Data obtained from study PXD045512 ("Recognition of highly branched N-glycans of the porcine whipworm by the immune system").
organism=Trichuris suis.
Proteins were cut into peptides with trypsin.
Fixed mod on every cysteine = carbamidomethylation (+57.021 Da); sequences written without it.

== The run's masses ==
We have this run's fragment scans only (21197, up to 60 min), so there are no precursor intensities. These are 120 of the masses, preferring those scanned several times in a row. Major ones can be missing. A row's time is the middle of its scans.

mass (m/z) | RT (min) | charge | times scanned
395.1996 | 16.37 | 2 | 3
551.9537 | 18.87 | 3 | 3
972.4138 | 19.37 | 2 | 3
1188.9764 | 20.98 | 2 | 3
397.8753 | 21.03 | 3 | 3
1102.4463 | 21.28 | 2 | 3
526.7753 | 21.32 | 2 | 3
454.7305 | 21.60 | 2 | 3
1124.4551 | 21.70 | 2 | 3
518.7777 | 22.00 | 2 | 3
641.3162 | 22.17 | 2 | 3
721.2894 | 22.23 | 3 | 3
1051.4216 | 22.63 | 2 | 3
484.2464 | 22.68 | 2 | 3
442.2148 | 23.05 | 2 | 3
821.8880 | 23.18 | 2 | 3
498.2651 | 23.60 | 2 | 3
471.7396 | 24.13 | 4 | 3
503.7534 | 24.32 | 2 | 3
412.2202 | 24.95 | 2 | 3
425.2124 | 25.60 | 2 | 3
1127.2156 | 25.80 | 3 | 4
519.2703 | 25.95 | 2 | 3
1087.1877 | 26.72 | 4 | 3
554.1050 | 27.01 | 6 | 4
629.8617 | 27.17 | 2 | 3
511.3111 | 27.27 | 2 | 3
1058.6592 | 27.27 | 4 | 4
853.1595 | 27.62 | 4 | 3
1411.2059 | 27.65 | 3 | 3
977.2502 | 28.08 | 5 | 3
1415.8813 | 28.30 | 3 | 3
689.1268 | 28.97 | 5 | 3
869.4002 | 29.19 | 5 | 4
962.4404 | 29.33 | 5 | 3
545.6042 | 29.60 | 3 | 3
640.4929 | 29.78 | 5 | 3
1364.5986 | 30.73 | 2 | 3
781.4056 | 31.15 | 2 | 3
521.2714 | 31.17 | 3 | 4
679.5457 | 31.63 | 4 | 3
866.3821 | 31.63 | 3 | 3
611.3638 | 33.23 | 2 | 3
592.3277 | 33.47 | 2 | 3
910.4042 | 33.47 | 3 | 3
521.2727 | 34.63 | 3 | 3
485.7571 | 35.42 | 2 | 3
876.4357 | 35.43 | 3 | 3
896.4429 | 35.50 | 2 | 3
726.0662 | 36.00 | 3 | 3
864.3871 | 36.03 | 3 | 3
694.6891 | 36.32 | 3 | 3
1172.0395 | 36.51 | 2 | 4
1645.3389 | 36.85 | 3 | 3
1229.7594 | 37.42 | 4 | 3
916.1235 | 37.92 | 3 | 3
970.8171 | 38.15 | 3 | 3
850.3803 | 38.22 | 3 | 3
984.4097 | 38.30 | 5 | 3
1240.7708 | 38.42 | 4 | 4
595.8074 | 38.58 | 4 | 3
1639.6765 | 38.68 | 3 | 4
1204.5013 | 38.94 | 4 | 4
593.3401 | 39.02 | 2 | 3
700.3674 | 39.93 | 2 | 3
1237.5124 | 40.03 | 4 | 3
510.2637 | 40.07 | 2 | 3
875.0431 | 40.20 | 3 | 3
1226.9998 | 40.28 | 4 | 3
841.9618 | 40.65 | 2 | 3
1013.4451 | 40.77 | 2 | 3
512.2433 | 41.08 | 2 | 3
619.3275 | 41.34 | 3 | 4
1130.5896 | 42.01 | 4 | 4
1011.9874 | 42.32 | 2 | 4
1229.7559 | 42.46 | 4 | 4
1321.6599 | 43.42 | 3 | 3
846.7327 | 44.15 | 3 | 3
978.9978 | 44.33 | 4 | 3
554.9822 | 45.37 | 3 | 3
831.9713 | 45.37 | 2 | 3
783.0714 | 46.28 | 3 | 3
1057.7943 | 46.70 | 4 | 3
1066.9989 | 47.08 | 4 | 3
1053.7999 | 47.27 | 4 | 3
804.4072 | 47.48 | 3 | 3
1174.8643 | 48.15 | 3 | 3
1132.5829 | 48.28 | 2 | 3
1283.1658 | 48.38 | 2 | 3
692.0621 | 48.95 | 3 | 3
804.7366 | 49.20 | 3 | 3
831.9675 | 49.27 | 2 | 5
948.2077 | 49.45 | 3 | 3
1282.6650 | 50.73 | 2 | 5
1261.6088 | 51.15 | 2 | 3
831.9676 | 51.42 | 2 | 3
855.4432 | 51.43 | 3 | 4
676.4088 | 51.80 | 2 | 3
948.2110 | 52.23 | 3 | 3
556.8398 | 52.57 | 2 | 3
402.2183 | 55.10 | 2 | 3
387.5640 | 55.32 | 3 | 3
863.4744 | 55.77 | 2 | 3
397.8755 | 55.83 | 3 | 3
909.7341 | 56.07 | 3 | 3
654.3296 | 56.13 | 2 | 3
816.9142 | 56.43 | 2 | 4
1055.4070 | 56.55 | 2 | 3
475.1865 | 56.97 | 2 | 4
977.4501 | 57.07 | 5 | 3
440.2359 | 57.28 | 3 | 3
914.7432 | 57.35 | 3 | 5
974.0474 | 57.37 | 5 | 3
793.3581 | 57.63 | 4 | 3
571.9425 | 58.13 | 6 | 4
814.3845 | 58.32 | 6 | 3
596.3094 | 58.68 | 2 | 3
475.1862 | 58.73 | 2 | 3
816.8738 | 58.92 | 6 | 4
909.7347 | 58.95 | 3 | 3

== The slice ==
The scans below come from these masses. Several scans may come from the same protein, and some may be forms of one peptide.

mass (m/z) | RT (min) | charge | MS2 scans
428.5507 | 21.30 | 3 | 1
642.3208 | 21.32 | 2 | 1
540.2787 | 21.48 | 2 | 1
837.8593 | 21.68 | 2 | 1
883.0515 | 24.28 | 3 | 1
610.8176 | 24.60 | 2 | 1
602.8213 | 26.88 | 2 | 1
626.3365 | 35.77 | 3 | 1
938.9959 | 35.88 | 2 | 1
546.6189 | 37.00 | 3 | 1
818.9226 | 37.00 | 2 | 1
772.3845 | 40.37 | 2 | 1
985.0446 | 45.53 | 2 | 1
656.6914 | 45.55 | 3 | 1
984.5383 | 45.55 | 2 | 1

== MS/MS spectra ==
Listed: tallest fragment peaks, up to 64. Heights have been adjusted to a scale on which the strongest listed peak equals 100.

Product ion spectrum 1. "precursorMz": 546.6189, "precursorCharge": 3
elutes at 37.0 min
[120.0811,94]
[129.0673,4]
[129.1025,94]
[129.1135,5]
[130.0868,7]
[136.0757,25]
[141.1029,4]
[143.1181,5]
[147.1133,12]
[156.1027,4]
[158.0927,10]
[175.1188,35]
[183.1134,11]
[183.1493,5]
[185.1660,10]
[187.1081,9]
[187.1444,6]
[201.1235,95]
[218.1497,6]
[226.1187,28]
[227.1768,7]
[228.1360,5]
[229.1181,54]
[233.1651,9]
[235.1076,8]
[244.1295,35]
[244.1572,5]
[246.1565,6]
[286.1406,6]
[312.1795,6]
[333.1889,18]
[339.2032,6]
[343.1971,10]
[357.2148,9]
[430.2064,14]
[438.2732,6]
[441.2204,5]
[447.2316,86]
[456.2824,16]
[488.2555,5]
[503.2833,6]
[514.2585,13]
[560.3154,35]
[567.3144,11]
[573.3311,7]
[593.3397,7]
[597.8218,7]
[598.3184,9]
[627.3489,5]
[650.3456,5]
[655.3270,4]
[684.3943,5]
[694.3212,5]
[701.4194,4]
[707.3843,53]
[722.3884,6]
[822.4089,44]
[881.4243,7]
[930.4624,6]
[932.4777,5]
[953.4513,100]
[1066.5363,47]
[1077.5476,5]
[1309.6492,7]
Plausible peptides:
1. VEVDKIMDFINSAR with an M+1 precursor | 0.99
Protein: L-type lectin-like domain-containing protein (M513_05374, A0A085M8X3)
Fragment ions:
y1: 175.1188
y2: 246.1565
y3: 333.1889
y4: 447.2316
y5: 560.3154
y6: 707.3843
y7: 822.4089
y8: 953.4513
y9: 1066.5363
y10(2+): 597.8218
y11: 1309.6492
y11(2+): 655.3270
b2: 229.1181
b6: 684.3943
b8: 930.4624
y1-NH3: 158.0927
y4-NH3: 430.2064
a2: 201.1235
int IN: 228.1360
int DK: 244.1295
int VDK: 343.1971
int DKI: 357.2148
int VDKI: 456.2824
int DKIM: 488.2555
immonium F: 120.0811
immonium R: 129.1135
y10(2+)+i: 598.3184

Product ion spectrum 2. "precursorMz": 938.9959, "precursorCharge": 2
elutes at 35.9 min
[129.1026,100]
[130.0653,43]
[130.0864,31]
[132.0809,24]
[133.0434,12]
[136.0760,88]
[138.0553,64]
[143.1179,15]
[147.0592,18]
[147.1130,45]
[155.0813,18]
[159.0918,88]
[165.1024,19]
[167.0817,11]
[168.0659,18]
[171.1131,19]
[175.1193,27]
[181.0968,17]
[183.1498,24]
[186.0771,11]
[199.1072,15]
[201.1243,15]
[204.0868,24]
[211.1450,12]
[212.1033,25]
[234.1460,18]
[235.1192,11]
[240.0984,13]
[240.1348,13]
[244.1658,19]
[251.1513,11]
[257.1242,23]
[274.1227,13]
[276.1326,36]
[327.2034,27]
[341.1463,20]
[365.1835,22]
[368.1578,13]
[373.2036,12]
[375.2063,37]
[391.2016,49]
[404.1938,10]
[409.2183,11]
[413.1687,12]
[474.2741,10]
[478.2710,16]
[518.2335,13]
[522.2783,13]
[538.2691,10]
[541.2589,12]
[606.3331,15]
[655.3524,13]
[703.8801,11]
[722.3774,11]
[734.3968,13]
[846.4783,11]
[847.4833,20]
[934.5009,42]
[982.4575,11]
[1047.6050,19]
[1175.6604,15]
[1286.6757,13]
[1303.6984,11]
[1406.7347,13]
Plausible peptides:
1. AVFQQQQLSLQQLMSK | 0.90
Protein: L-type lectin-like domain-containing protein (M513_05374, A0A085M8X3)
Fragment ions:
y1: 147.1130
y2: 234.1460
y3: 365.1835
y4: 478.2710
y5: 606.3331
y6: 734.3968
y7: 847.4833
y8: 934.5009
y9: 1047.6050
y10: 1175.6604
y11: 1303.6984
b2: 171.1131
y1-H2O: 129.1026
y1-NH3: 130.0864
y11-NH3: 1286.6757
a2: 143.1179
int VFQ: 375.2063
int FQQ: 404.1938

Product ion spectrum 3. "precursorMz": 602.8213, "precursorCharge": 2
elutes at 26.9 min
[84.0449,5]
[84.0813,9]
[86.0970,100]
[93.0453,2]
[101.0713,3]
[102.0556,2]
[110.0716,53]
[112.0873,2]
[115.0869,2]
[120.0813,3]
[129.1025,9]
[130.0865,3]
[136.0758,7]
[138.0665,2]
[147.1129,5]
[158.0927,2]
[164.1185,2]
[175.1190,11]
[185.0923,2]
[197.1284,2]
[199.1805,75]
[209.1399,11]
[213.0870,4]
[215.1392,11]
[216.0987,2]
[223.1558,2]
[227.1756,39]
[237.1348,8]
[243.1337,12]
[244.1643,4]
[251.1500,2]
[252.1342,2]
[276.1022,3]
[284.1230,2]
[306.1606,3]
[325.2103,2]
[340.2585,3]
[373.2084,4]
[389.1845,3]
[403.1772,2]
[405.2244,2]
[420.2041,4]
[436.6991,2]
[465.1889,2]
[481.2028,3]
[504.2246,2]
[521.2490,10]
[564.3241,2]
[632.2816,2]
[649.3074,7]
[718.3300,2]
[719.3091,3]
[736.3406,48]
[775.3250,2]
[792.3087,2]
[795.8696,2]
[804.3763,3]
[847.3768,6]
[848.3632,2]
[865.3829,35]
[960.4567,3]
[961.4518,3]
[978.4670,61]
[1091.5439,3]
Plausible peptides:
1. LILESQTNMR | 0.99
Protein: L-type lectin-like domain-containing protein (M513_05374, A0A085M8X3)
Fragment ions:
y1: 175.1190
y2: 306.1606
y3: 420.2041
y4: 521.2490
y5: 649.3074
y6: 736.3406
y7: 865.3829
y8: 978.4670
y9: 1091.5439
b2: 227.1756
b3: 340.2585
y1-NH3: 158.0927
y3-NH3: 403.1772
y4-NH3: 504.2246
y5-NH3: 632.2816
y6-H2O: 718.3300
y6-NH3: 719.3091
y7-H2O: 847.3768
y7-NH3: 848.3632
y8-H2O: 960.4567
a2: 199.1805
int LE-CO: 215.1392
int SQ: 216.0987
int LE: 243.1337
immonium E-H2O: 84.0449
immonium L/I: 86.0970
immonium Q: 101.0713
immonium E: 102.0556
immonium R-NH3: 112.0873

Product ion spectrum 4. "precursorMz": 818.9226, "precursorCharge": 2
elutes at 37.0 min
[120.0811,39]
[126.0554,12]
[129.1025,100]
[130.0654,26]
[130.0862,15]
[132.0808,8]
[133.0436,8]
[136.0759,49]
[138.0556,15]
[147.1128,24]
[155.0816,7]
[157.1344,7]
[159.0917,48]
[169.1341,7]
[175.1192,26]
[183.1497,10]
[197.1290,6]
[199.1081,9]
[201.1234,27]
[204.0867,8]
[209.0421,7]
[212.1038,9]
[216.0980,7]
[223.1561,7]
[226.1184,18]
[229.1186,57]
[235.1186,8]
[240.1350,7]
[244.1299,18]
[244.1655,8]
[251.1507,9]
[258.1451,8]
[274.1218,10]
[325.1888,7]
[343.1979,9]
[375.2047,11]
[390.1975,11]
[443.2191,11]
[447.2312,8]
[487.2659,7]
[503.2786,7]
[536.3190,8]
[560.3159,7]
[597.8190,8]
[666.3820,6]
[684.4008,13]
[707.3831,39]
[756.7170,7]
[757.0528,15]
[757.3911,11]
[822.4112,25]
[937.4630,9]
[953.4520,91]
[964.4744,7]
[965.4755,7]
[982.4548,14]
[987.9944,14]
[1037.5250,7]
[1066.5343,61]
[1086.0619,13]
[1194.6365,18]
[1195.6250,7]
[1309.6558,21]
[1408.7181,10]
Plausible peptides:
1. VEVDKIMDFINSAR | 0.99
Protein: L-type lectin-like domain-containing protein (M513_05374, A0A085M8X3)
Fragment ions:
y1: 175.1192
y4: 447.2312
y5: 560.3159
y6: 707.3831
y7: 822.4112
y8: 953.4520
y9: 1066.5343
y10: 1194.6365
y10(2+): 597.8190
y11: 1309.6558
y12: 1408.7181
b2: 229.1186
b4: 443.2191
b6-H2O: 666.3820
a2: 201.1234
int DK: 244.1299
int VDK: 343.1979
int FIN: 375.2047
immonium F: 120.0811

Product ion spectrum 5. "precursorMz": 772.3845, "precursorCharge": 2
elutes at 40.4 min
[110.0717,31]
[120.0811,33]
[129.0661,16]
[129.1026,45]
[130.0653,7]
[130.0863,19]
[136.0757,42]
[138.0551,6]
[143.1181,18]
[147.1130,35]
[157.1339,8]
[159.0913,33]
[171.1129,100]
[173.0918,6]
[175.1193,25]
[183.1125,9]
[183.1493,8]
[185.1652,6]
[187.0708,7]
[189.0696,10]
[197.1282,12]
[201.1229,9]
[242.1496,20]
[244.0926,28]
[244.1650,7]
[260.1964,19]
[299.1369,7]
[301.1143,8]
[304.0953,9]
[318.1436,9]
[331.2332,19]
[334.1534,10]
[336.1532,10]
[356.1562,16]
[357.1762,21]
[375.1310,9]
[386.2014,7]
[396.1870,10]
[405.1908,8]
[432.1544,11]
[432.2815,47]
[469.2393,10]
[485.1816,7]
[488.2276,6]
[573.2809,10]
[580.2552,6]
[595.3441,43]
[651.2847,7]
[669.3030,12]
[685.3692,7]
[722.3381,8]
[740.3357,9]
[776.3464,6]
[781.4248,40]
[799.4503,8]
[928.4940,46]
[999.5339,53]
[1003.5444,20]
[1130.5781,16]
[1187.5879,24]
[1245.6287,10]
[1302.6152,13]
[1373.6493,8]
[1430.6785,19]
Plausible peptides:
1. IGADGMAFWYTALK | 0.99
Protein: L-type lectin-like domain-containing protein (M513_05374, A0A085M8X3)
Fragment ions:
y1: 147.1130
y2: 260.1964
y3: 331.2332
y4: 432.2815
y5: 595.3441
y6: 781.4248
y7: 928.4940
y8: 999.5339
y9: 1130.5781
y10: 1187.5879
y11: 1302.6152
y12: 1373.6493
y13: 1430.6785
b2: 171.1129
b3: 242.1496
b4: 357.1762
y1-H2O: 129.1026
y1-NH3: 130.0863
b5-H2O: 396.1870
a2: 143.1181
int GA: 129.0661
int TA: 173.0918
int AD: 187.0708
int GM: 189.0696
int GAD: 244.0926
int GADG: 301.1143
int DGM: 304.0953
int YTA-H2O: 318.1436
int FW: 334.1534
int YTA: 336.1532
int ADGM: 375.1310
int AFW: 405.1908
immonium F: 120.0811
immonium Y: 136.0757
immonium W: 159.0913

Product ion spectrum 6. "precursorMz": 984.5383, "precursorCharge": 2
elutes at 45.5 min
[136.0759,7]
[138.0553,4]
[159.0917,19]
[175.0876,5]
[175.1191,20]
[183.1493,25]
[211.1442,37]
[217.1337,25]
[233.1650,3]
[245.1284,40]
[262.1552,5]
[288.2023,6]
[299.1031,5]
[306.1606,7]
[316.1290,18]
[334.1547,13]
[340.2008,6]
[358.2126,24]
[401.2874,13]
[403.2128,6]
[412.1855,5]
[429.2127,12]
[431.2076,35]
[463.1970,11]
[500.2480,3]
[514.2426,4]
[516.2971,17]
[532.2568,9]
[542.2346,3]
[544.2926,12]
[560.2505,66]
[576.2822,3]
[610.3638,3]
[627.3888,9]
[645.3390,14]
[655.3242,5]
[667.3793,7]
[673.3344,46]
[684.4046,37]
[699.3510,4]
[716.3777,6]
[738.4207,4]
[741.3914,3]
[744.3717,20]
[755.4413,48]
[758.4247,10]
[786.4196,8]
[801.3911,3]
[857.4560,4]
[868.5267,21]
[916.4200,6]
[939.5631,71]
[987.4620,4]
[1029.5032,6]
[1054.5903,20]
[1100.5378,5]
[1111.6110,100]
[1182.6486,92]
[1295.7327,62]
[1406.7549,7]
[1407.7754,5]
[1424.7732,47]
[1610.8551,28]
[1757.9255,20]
Plausible peptides:
1. IPFWELAGDAIAGPELLR | 0.99
Protein: L-type lectin-like domain-containing protein (M513_05374, A0A085M8X3)
Fragment ions:
y1: 175.1191
y2: 288.2023
y3: 401.2874
y5: 627.3888
y6: 684.4046
y7: 755.4413
y8: 868.5267
y9: 939.5631
y10: 1054.5903
y11: 1111.6110
y12: 1182.6486
y13: 1295.7327
y14: 1424.7732
y15: 1610.8551
y16: 1757.9255
b2: 211.1442
b3: 358.2126
b4: 544.2926
b5: 673.3344
b6: 786.4196
b7: 857.4560
b9: 1029.5032
b10: 1100.5378
y6-NH3: 667.3793
y7-NH3: 738.4207
y14-H2O: 1406.7549
b3-H2O: 340.2008
b5-H2O: 655.3242
a2: 183.1493
a4: 516.2971
a5: 645.3390
a6: 758.4247
int PF-CO: 217.1337
int PF: 245.1284
int FW-CO: 306.1606
int WE: 316.1290
int FW: 334.1547
int WEL: 429.2127
int PFW: 431.2076
int FWE: 463.1970
int WELA: 500.2480
int PFWE: 560.2505
int FWEL: 576.2822
int PFWELA: 744.3717
immonium W: 159.0917

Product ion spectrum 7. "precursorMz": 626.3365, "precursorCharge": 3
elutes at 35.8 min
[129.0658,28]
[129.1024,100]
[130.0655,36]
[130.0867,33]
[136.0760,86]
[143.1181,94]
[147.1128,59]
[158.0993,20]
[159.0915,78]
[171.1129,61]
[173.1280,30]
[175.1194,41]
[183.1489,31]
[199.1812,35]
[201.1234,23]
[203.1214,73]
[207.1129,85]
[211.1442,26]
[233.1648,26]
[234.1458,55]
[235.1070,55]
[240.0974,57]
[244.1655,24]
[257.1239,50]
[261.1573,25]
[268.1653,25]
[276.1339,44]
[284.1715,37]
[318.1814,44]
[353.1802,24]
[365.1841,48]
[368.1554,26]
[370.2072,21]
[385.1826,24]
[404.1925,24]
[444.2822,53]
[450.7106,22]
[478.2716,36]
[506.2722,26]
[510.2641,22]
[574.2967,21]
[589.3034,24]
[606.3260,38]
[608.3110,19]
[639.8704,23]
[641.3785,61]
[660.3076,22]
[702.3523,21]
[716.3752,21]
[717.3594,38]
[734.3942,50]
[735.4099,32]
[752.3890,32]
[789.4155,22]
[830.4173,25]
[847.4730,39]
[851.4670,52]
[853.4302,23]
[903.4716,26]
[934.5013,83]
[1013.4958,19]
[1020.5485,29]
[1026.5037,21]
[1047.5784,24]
Same neutral mass as scan 2, in a different charge state and at about the same time. The peaks in common include scan 2's y1, y2, y3, y4, y5, y6, y7 and y8.
Plausible peptides:
1. AVFQQQQLSLQQLMSK | 0.99
Protein: L-type lectin-like domain-containing protein (M513_05374, A0A085M8X3)
Fragment ions:
y1: 147.1128
y2: 234.1458
y3: 365.1841
y4: 478.2716
y5: 606.3260
y6: 734.3942
y7: 847.4730
y8: 934.5013
y9: 1047.5784
y12(2+): 716.3752
y15(2+): 903.4716
b2: 171.1129
b3: 318.1814
b5: 574.2967
b6: 702.3523
b7: 830.4173
y1-H2O: 129.1024
y1-NH3: 130.0867
y5-NH3: 589.3034
y6-NH3: 717.3594
b9-NH3: 1013.4958
a2: 143.1181
int QQL: 370.2072
int QQQ: 385.1826
int FQQ: 404.1925

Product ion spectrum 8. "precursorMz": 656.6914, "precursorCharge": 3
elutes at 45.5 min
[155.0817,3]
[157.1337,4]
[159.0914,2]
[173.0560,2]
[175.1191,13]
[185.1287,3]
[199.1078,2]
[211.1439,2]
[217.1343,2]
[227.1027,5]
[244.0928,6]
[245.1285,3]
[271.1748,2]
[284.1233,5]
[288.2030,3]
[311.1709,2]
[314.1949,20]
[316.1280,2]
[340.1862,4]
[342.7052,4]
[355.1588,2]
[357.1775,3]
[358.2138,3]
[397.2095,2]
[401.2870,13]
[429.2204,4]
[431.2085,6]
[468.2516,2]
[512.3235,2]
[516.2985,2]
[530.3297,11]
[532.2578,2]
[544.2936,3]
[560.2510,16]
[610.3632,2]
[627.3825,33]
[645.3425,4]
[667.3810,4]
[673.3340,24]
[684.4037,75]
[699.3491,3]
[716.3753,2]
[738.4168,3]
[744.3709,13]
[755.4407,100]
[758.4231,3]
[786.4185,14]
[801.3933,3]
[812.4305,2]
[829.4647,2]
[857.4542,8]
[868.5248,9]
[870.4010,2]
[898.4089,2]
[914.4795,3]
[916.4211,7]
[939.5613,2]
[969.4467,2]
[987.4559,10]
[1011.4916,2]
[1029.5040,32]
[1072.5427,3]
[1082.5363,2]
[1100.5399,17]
The same neutral mass as scan 6, in a different charge state and at about the same time. Shared peaks include that scan's y1, y2, y3, y5, y6, y7, y8 and y9.
Plausible peptides:
1. IPFWELAGDAIAGPELLR | 0.99
Protein: L-type lectin-like domain-containing protein (M513_05374, A0A085M8X3)
Fragment ions:
y1: 175.1191
y2: 288.2030
y3: 401.2870
y4: 530.3297
y5: 627.3825
y5(2+): 314.1949
y6: 684.4037
y6(2+): 342.7052
y7: 755.4407
y8: 868.5248
y9: 939.5613
b2: 211.1439
b3: 358.2138
b4: 544.2936
b5: 673.3340
b6: 786.4185
b7: 857.4542
b8: 914.4795
b9: 1029.5040
b10: 1100.5399
y2-NH3: 271.1748
y4-H2O: 512.3235
y6-NH3: 667.3810
y7-NH3: 738.4168
b9-H2O: 1011.4916
b10-H2O: 1082.5363
a4: 516.2985
a5: 645.3425
a6: 758.4231
a7: 829.4647
a10: 1072.5427
int GP: 155.0817
int LA-CO: 157.1337
int GD: 173.0560
int LA: 185.1287
int PE-CO: 199.1078
int PF-CO: 217.1343
int PE: 227.1027
int AGD: 244.0928
int PF: 245.1285
int GPE: 284.1233
int WE: 316.1280
int PEL: 340.1862
int AGPE: 355.1588
int LAGD: 357.1775
int GPEL: 397.2095
int PFW: 431.2085
int PFWE: 560.2510
int PFWELA: 744.3709
immonium W: 159.0914

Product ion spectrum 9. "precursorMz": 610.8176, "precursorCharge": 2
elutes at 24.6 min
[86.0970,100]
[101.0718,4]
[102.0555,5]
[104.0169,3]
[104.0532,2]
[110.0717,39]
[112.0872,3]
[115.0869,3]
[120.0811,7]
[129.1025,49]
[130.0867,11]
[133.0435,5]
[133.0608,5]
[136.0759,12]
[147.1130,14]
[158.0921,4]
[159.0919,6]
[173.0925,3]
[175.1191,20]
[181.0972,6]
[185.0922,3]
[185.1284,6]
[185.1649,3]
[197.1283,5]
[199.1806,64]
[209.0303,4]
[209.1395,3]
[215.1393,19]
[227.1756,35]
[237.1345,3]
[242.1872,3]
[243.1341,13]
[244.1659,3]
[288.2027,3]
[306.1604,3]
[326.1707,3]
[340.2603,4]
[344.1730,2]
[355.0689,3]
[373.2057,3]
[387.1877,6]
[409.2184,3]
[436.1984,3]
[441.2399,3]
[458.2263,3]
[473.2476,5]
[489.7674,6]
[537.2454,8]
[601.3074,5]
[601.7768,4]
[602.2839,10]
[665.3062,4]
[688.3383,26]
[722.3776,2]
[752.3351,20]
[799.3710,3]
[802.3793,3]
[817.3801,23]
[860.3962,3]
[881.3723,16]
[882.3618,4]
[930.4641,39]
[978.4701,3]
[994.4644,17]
Compared with scan 3, this peptide measures about 15.99 Da heavier. Recurring here: that scan's b2, b3 and y1. Moved by the same mass: that scan's y3 to 436.1984, y4 to 537.2454, y5 to 665.3062, y6 to 752.3351, y7 to 881.3723.
Plausible peptides:
1. LILESQTNM(+15.99)R | 0.99
Protein: L-type lectin-like domain-containing protein (M513_05374, A0A085M8X3)
Fragment ions:
y1: 175.1191
y3: 436.1984
y4: 537.2454
y5: 665.3062
y6: 752.3351
y7: 881.3723
y8: 994.4644
b2: 227.1756
b3: 340.2603
y1-NH3: 158.0921
y4-CH4SO: 473.2476
y5-CH4SO: 601.3074
y6-CH4SO: 688.3383
y7-CH4SO: 817.3801
y8-CH4SO: 930.4641
a2: 199.1806
int LE-CO: 215.1393
int LE: 243.1341
int LESQ: 458.2263
immonium L/I: 86.0970
immonium Q: 101.0718
immonium E: 102.0555
immonium M: 104.0532
immonium R-NH3: 112.0872

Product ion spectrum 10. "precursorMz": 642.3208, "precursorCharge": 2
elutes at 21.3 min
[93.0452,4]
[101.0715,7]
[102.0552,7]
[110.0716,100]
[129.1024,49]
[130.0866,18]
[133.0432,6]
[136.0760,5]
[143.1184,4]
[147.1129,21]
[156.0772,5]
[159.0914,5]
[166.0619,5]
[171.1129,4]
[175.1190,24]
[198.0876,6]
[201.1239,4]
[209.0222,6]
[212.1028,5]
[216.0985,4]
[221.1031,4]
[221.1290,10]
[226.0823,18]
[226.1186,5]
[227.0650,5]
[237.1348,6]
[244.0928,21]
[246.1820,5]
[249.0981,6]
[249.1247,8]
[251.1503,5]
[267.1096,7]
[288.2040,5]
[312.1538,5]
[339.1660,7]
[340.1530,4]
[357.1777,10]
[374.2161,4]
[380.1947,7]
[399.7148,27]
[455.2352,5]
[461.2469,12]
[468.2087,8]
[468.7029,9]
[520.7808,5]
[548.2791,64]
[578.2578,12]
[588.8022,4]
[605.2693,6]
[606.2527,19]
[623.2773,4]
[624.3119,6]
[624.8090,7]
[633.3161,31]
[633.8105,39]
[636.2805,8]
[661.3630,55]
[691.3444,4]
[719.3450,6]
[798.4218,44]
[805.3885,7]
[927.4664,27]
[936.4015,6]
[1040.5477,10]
Plausible peptides:
1. QDIEHLSSAQR | 0.99
Protein: L-type lectin-like domain-containing protein (M513_05374, A0A085M8X3)
Fragment ions:
y1: 175.1190
y3: 374.2161
y4: 461.2469
y5: 548.2791
y6: 661.3630
y7: 798.4218
y7(2+): 399.7148
y8: 927.4664
y9: 1040.5477
y9(2+): 520.7808
b2: 244.0928
b3: 357.1777
b5: 623.2773
y8-H2O(2+): 455.2352
b2-H2O: 226.0823
b2-NH3: 227.0650
b3-H2O: 339.1660
b3-NH3: 340.1530
b4-H2O: 468.2087
b5-H2O: 605.2693
b5-NH3: 606.2527
b7-H2O: 805.3885
a1: 101.0715
a2: 216.0985
precursor-H2O(2+): 633.3161
precursor-NH3(2+): 633.8105
int LS: 201.1239
int EH-H2O: 249.0981
int HL: 251.1503
int EH: 267.1096
int IEH: 380.1947
immonium E: 102.0552
immonium H: 110.0716

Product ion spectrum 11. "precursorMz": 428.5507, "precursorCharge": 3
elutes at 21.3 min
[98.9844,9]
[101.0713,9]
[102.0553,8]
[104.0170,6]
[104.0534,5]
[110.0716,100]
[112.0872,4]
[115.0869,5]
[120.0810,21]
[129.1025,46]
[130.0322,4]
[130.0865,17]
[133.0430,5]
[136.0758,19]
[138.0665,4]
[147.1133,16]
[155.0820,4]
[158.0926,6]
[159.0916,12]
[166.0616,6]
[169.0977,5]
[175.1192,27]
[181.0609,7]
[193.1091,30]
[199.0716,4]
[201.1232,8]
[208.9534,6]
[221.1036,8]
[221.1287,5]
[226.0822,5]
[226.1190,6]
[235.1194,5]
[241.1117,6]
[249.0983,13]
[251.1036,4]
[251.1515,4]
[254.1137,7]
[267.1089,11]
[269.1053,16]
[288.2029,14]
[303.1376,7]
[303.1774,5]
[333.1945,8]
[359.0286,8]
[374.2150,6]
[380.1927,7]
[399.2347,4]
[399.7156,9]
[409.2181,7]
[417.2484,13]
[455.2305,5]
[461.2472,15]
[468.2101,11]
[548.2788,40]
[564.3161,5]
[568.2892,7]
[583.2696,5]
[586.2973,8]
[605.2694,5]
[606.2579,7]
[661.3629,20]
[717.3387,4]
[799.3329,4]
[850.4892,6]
The same neutral mass as scan 10, at another charge and at about the same time. Recurring here: that scan's y1, y3, y4, y5, y6 and y7(2+).
Plausible peptides:
1. QDIEHLSSAQR | 0.99
Protein: L-type lectin-like domain-containing protein (M513_05374, A0A085M8X3)
Fragment ions:
y1: 175.1192
y2: 303.1774
y3: 374.2150
y4: 461.2472
y5: 548.2788
y6: 661.3629
y7(2+): 399.7156
y1-NH3: 158.0926
y8-H2O(2+): 455.2305
b2-H2O: 226.0822
b4-H2O: 468.2101
b5-H2O: 605.2694
b5-NH3: 606.2579
b5-H2O(2+): 303.1376
a1: 101.0713
int IEH: 380.1927
immonium E: 102.0553
immonium H: 110.0716
immonium R-NH3: 112.0872

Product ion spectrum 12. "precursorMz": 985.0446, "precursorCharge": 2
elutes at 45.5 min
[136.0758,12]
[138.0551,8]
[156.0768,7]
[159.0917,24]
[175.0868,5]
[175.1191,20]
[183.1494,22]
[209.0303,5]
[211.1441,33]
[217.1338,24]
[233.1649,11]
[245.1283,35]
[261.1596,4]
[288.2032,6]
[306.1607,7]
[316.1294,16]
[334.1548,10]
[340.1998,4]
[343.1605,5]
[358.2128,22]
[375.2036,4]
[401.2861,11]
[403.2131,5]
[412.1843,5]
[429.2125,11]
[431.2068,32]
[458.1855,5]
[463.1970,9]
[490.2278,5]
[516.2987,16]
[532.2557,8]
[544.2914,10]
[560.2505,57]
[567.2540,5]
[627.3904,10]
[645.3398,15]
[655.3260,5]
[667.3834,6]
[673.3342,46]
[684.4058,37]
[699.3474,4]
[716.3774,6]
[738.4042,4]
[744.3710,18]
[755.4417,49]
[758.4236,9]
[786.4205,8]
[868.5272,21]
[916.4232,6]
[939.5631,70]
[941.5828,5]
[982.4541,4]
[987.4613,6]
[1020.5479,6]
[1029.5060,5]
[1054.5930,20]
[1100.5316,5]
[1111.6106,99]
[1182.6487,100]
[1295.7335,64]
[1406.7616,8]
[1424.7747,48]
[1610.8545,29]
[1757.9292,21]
Plausible peptides:
1. IPFWELAGDAIAGPELLR with an M+1 precursor | 0.90
Protein: L-type lectin-like domain-containing protein (M513_05374, A0A085M8X3)
Fragment ions:
y1: 175.1191
y2: 288.2032
y3: 401.2861
y6: 684.4058
y7: 755.4417
y8: 868.5272
y9: 939.5631
y10: 1054.5930
y11: 1111.6106
y12: 1182.6487
y13: 1295.7335
y14: 1424.7747
y15: 1610.8545
y16: 1757.9292
b2: 211.1441
b3: 358.2128
b4: 544.2914
b5: 673.3342
b6: 786.4205
b9: 1029.5060
y6-NH3: 667.3834
y14-H2O: 1406.7616
b3-H2O: 340.1998
b5-H2O: 655.3260
a2: 183.1494
a4: 516.2987
a5: 645.3398
a6: 758.4236
int PF-CO: 217.1338
int PF: 245.1283
int FW-CO: 306.1607
int WE: 316.1294
int FW: 334.1548
int WEL: 429.2125
int PFW: 431.2068
int FWE: 463.1970
int PFWE: 560.2505
int PFWELA: 744.3710
immonium W: 159.0917

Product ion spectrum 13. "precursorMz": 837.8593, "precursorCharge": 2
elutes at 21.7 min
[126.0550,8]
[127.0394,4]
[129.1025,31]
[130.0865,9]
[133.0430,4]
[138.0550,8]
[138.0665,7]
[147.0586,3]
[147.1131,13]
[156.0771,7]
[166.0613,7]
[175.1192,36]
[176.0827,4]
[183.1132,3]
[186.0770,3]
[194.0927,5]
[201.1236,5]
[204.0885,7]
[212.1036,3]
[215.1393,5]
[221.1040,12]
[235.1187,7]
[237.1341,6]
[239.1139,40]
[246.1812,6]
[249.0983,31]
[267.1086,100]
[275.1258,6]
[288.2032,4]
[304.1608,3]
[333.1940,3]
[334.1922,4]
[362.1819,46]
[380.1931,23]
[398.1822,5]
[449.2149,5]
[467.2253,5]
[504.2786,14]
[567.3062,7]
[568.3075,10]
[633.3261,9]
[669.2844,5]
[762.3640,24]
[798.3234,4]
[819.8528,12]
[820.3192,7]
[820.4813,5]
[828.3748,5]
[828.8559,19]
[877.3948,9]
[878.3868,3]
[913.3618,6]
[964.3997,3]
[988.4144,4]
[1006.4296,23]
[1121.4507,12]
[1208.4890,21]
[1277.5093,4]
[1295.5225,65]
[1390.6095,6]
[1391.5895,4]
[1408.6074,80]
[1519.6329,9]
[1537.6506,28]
Plausible peptides:
1. HEISSDEDEESIER | 0.99
Protein: L-type lectin-like domain-containing protein (M513_05374, A0A085M8X3)
Fragment ions:
y1: 175.1192
y2: 304.1608
y4: 504.2786
y5: 633.3261
y6: 762.3640
y7: 877.3948
y8: 1006.4296
y9: 1121.4507
y10: 1208.4890
y11: 1295.5225
y12: 1408.6074
y13: 1537.6506
b2: 267.1086
b3: 380.1931
b4: 467.2253
b6: 669.2844
b7: 798.3234
b8: 913.3618
y8-H2O: 988.4144
y11-H2O: 1277.5093
y12-H2O: 1390.6095
y12-NH3: 1391.5895
y13-H2O: 1519.6329
b2-H2O: 249.0983
b3-H2O: 362.1819
b4-H2O: 449.2149
a2: 239.1139
precursor-H2O(2+): 828.8559
int IS-H2O: 183.1132
int IS: 201.1236

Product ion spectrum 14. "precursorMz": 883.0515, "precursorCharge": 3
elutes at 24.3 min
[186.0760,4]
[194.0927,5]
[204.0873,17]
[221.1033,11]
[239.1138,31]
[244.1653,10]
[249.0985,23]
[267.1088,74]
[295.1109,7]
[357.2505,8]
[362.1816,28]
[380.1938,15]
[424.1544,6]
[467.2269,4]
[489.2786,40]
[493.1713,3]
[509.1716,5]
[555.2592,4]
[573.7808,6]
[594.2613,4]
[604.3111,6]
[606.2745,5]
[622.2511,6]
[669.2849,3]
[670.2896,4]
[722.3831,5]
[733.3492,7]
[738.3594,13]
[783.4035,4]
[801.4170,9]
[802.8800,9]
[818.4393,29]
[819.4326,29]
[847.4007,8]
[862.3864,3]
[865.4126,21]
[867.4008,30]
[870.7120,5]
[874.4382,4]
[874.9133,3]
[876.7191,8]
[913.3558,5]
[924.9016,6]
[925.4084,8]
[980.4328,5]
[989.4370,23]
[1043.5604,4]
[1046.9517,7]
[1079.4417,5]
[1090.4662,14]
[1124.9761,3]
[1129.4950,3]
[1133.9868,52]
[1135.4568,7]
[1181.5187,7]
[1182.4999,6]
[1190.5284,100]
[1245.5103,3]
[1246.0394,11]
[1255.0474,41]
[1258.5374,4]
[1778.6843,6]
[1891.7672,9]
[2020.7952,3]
Plausible peptides:
1. HEISSDEDEESIERQEEDQSVR with an M+1 precursor | 0.99
Protein: L-type lectin-like domain-containing protein (M513_05374, A0A085M8X3)
Fragment ions:
y4: 489.2786
y5: 604.3111
y6: 733.3492
y7: 862.3864
y9(2+): 573.7808
y12(2+): 738.3594
y13(2+): 802.8800
y14(2+): 867.4008
y16(2+): 989.4370
y17(2+): 1046.9517
y18(2+): 1090.4662
y19(2+): 1133.9868
y20(2+): 1190.5284
y21(2+): 1255.0474
b2: 267.1088
b3: 380.1938
b4: 467.2269
b6: 669.2849
b8: 913.3558
b18(2+): 1079.4417
y16-H2O(2+): 980.4328
y19-H2O(2+): 1124.9761
y20-H2O(2+): 1181.5187
y21-H2O(2+): 1246.0394
b2-H2O: 249.0985
b3-H2O: 362.1816
a2: 239.1138
precursor-H2O(3+): 876.7191
b6+i: 670.2896

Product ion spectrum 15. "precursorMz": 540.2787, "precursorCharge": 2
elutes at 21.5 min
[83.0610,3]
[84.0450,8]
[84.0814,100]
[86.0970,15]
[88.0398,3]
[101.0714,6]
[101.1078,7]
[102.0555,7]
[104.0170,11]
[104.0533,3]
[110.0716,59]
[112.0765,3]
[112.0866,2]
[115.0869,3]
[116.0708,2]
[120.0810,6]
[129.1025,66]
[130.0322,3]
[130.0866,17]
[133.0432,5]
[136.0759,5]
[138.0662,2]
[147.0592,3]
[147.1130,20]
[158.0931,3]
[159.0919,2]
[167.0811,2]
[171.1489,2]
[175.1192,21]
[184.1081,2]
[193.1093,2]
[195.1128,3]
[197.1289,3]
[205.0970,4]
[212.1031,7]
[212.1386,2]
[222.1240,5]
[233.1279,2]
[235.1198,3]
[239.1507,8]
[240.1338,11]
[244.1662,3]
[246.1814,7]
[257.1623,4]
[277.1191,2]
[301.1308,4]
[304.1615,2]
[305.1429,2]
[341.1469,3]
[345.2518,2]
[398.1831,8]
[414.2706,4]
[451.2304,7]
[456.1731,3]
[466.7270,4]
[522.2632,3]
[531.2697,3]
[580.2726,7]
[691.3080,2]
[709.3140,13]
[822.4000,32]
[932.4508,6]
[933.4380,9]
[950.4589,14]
Plausible peptides:
1. KQLEEFER with an M+1 precursor | 0.99
Protein: L-type lectin-like domain-containing protein (M513_05374, A0A085M8X3)
Fragment ions:
y1: 175.1192
y2: 304.1615
y3: 451.2304
y4: 580.2726
y5: 709.3140
y6: 822.4000
y7: 950.4589
b2: 257.1623
y1-NH3: 158.0931
y5-H2O: 691.3080
y7-H2O: 932.4508
y7-NH3: 933.4380
y7-H2O(2+): 466.7270
b2-H2O: 239.1507
b2-NH3: 240.1338
a1: 101.1078
precursor-NH3(2+): 531.2697
immonium E-H2O: 84.0450
immonium K-NH3: 84.0814
immonium L/I: 86.0970
immonium Q: 101.0714
immonium E: 102.0555
immonium R-NH3: 112.0866
immonium F: 120.0810

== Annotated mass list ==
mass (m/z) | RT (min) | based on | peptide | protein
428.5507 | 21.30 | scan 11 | QDIEHLSSAQR | L-type lectin-like domain-containing protein (A0A085M8X3)
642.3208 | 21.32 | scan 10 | QDIEHLSSAQR | L-type lectin-like domain-containing protein (A0A085M8X3)
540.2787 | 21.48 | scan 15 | KQLEEFER with an M+1 precursor | L-type lectin-like domain-containing protein (A0A085M8X3)
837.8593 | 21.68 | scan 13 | HEISSDEDEESIER | L-type lectin-like domain-containing protein (A0A085M8X3)
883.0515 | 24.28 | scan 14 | HEISSDEDEESIERQEEDQSVR with an M+1 precursor | L-type lectin-like domain-containing protein (A0A085M8X3)
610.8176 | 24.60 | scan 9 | LILESQTNM(+15.99)R | L-type lectin-like domain-containing protein (A0A085M8X3)
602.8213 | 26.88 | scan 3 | LILESQTNMR | L-type lectin-like domain-containing protein (A0A085M8X3)
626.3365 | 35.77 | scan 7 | AVFQQQQLSLQQLMSK | L-type lectin-like domain-containing protein (A0A085M8X3)
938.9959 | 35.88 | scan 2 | AVFQQQQLSLQQLMSK | L-type lectin-like domain-containing protein (A0A085M8X3)
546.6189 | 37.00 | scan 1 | VEVDKIMDFINSAR with an M+1 precursor | L-type lectin-like domain-containing protein (A0A085M8X3)
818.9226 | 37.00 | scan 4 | VEVDKIMDFINSAR | L-type lectin-like domain-containing protein (A0A085M8X3)
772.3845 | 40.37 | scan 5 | IGADGMAFWYTALK | L-type lectin-like domain-containing protein (A0A085M8X3)
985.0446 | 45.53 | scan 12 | IPFWELAGDAIAGPELLR with an M+1 precursor | L-type lectin-like domain-containing protein (A0A085M8X3)
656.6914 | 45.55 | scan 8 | IPFWELAGDAIAGPELLR | L-type lectin-like domain-containing protein (A0A085M8X3)
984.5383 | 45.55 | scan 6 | IPFWELAGDAIAGPELLR | L-type lectin-like domain-containing protein (A0A085M8X3)

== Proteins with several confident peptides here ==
- Scans 1, 2, 3, 4, 5, 6, 7, 8, 9, 10, 11, 12, 13, 14 and 15: 9 peptides of L-type lectin-like domain-containing protein (M513_05374, A0A085M8X3). These scans cover residues 45-62, 100-113, 268-275, 296-317, 321-330, 381-410 and 451-461 of its 507 residues.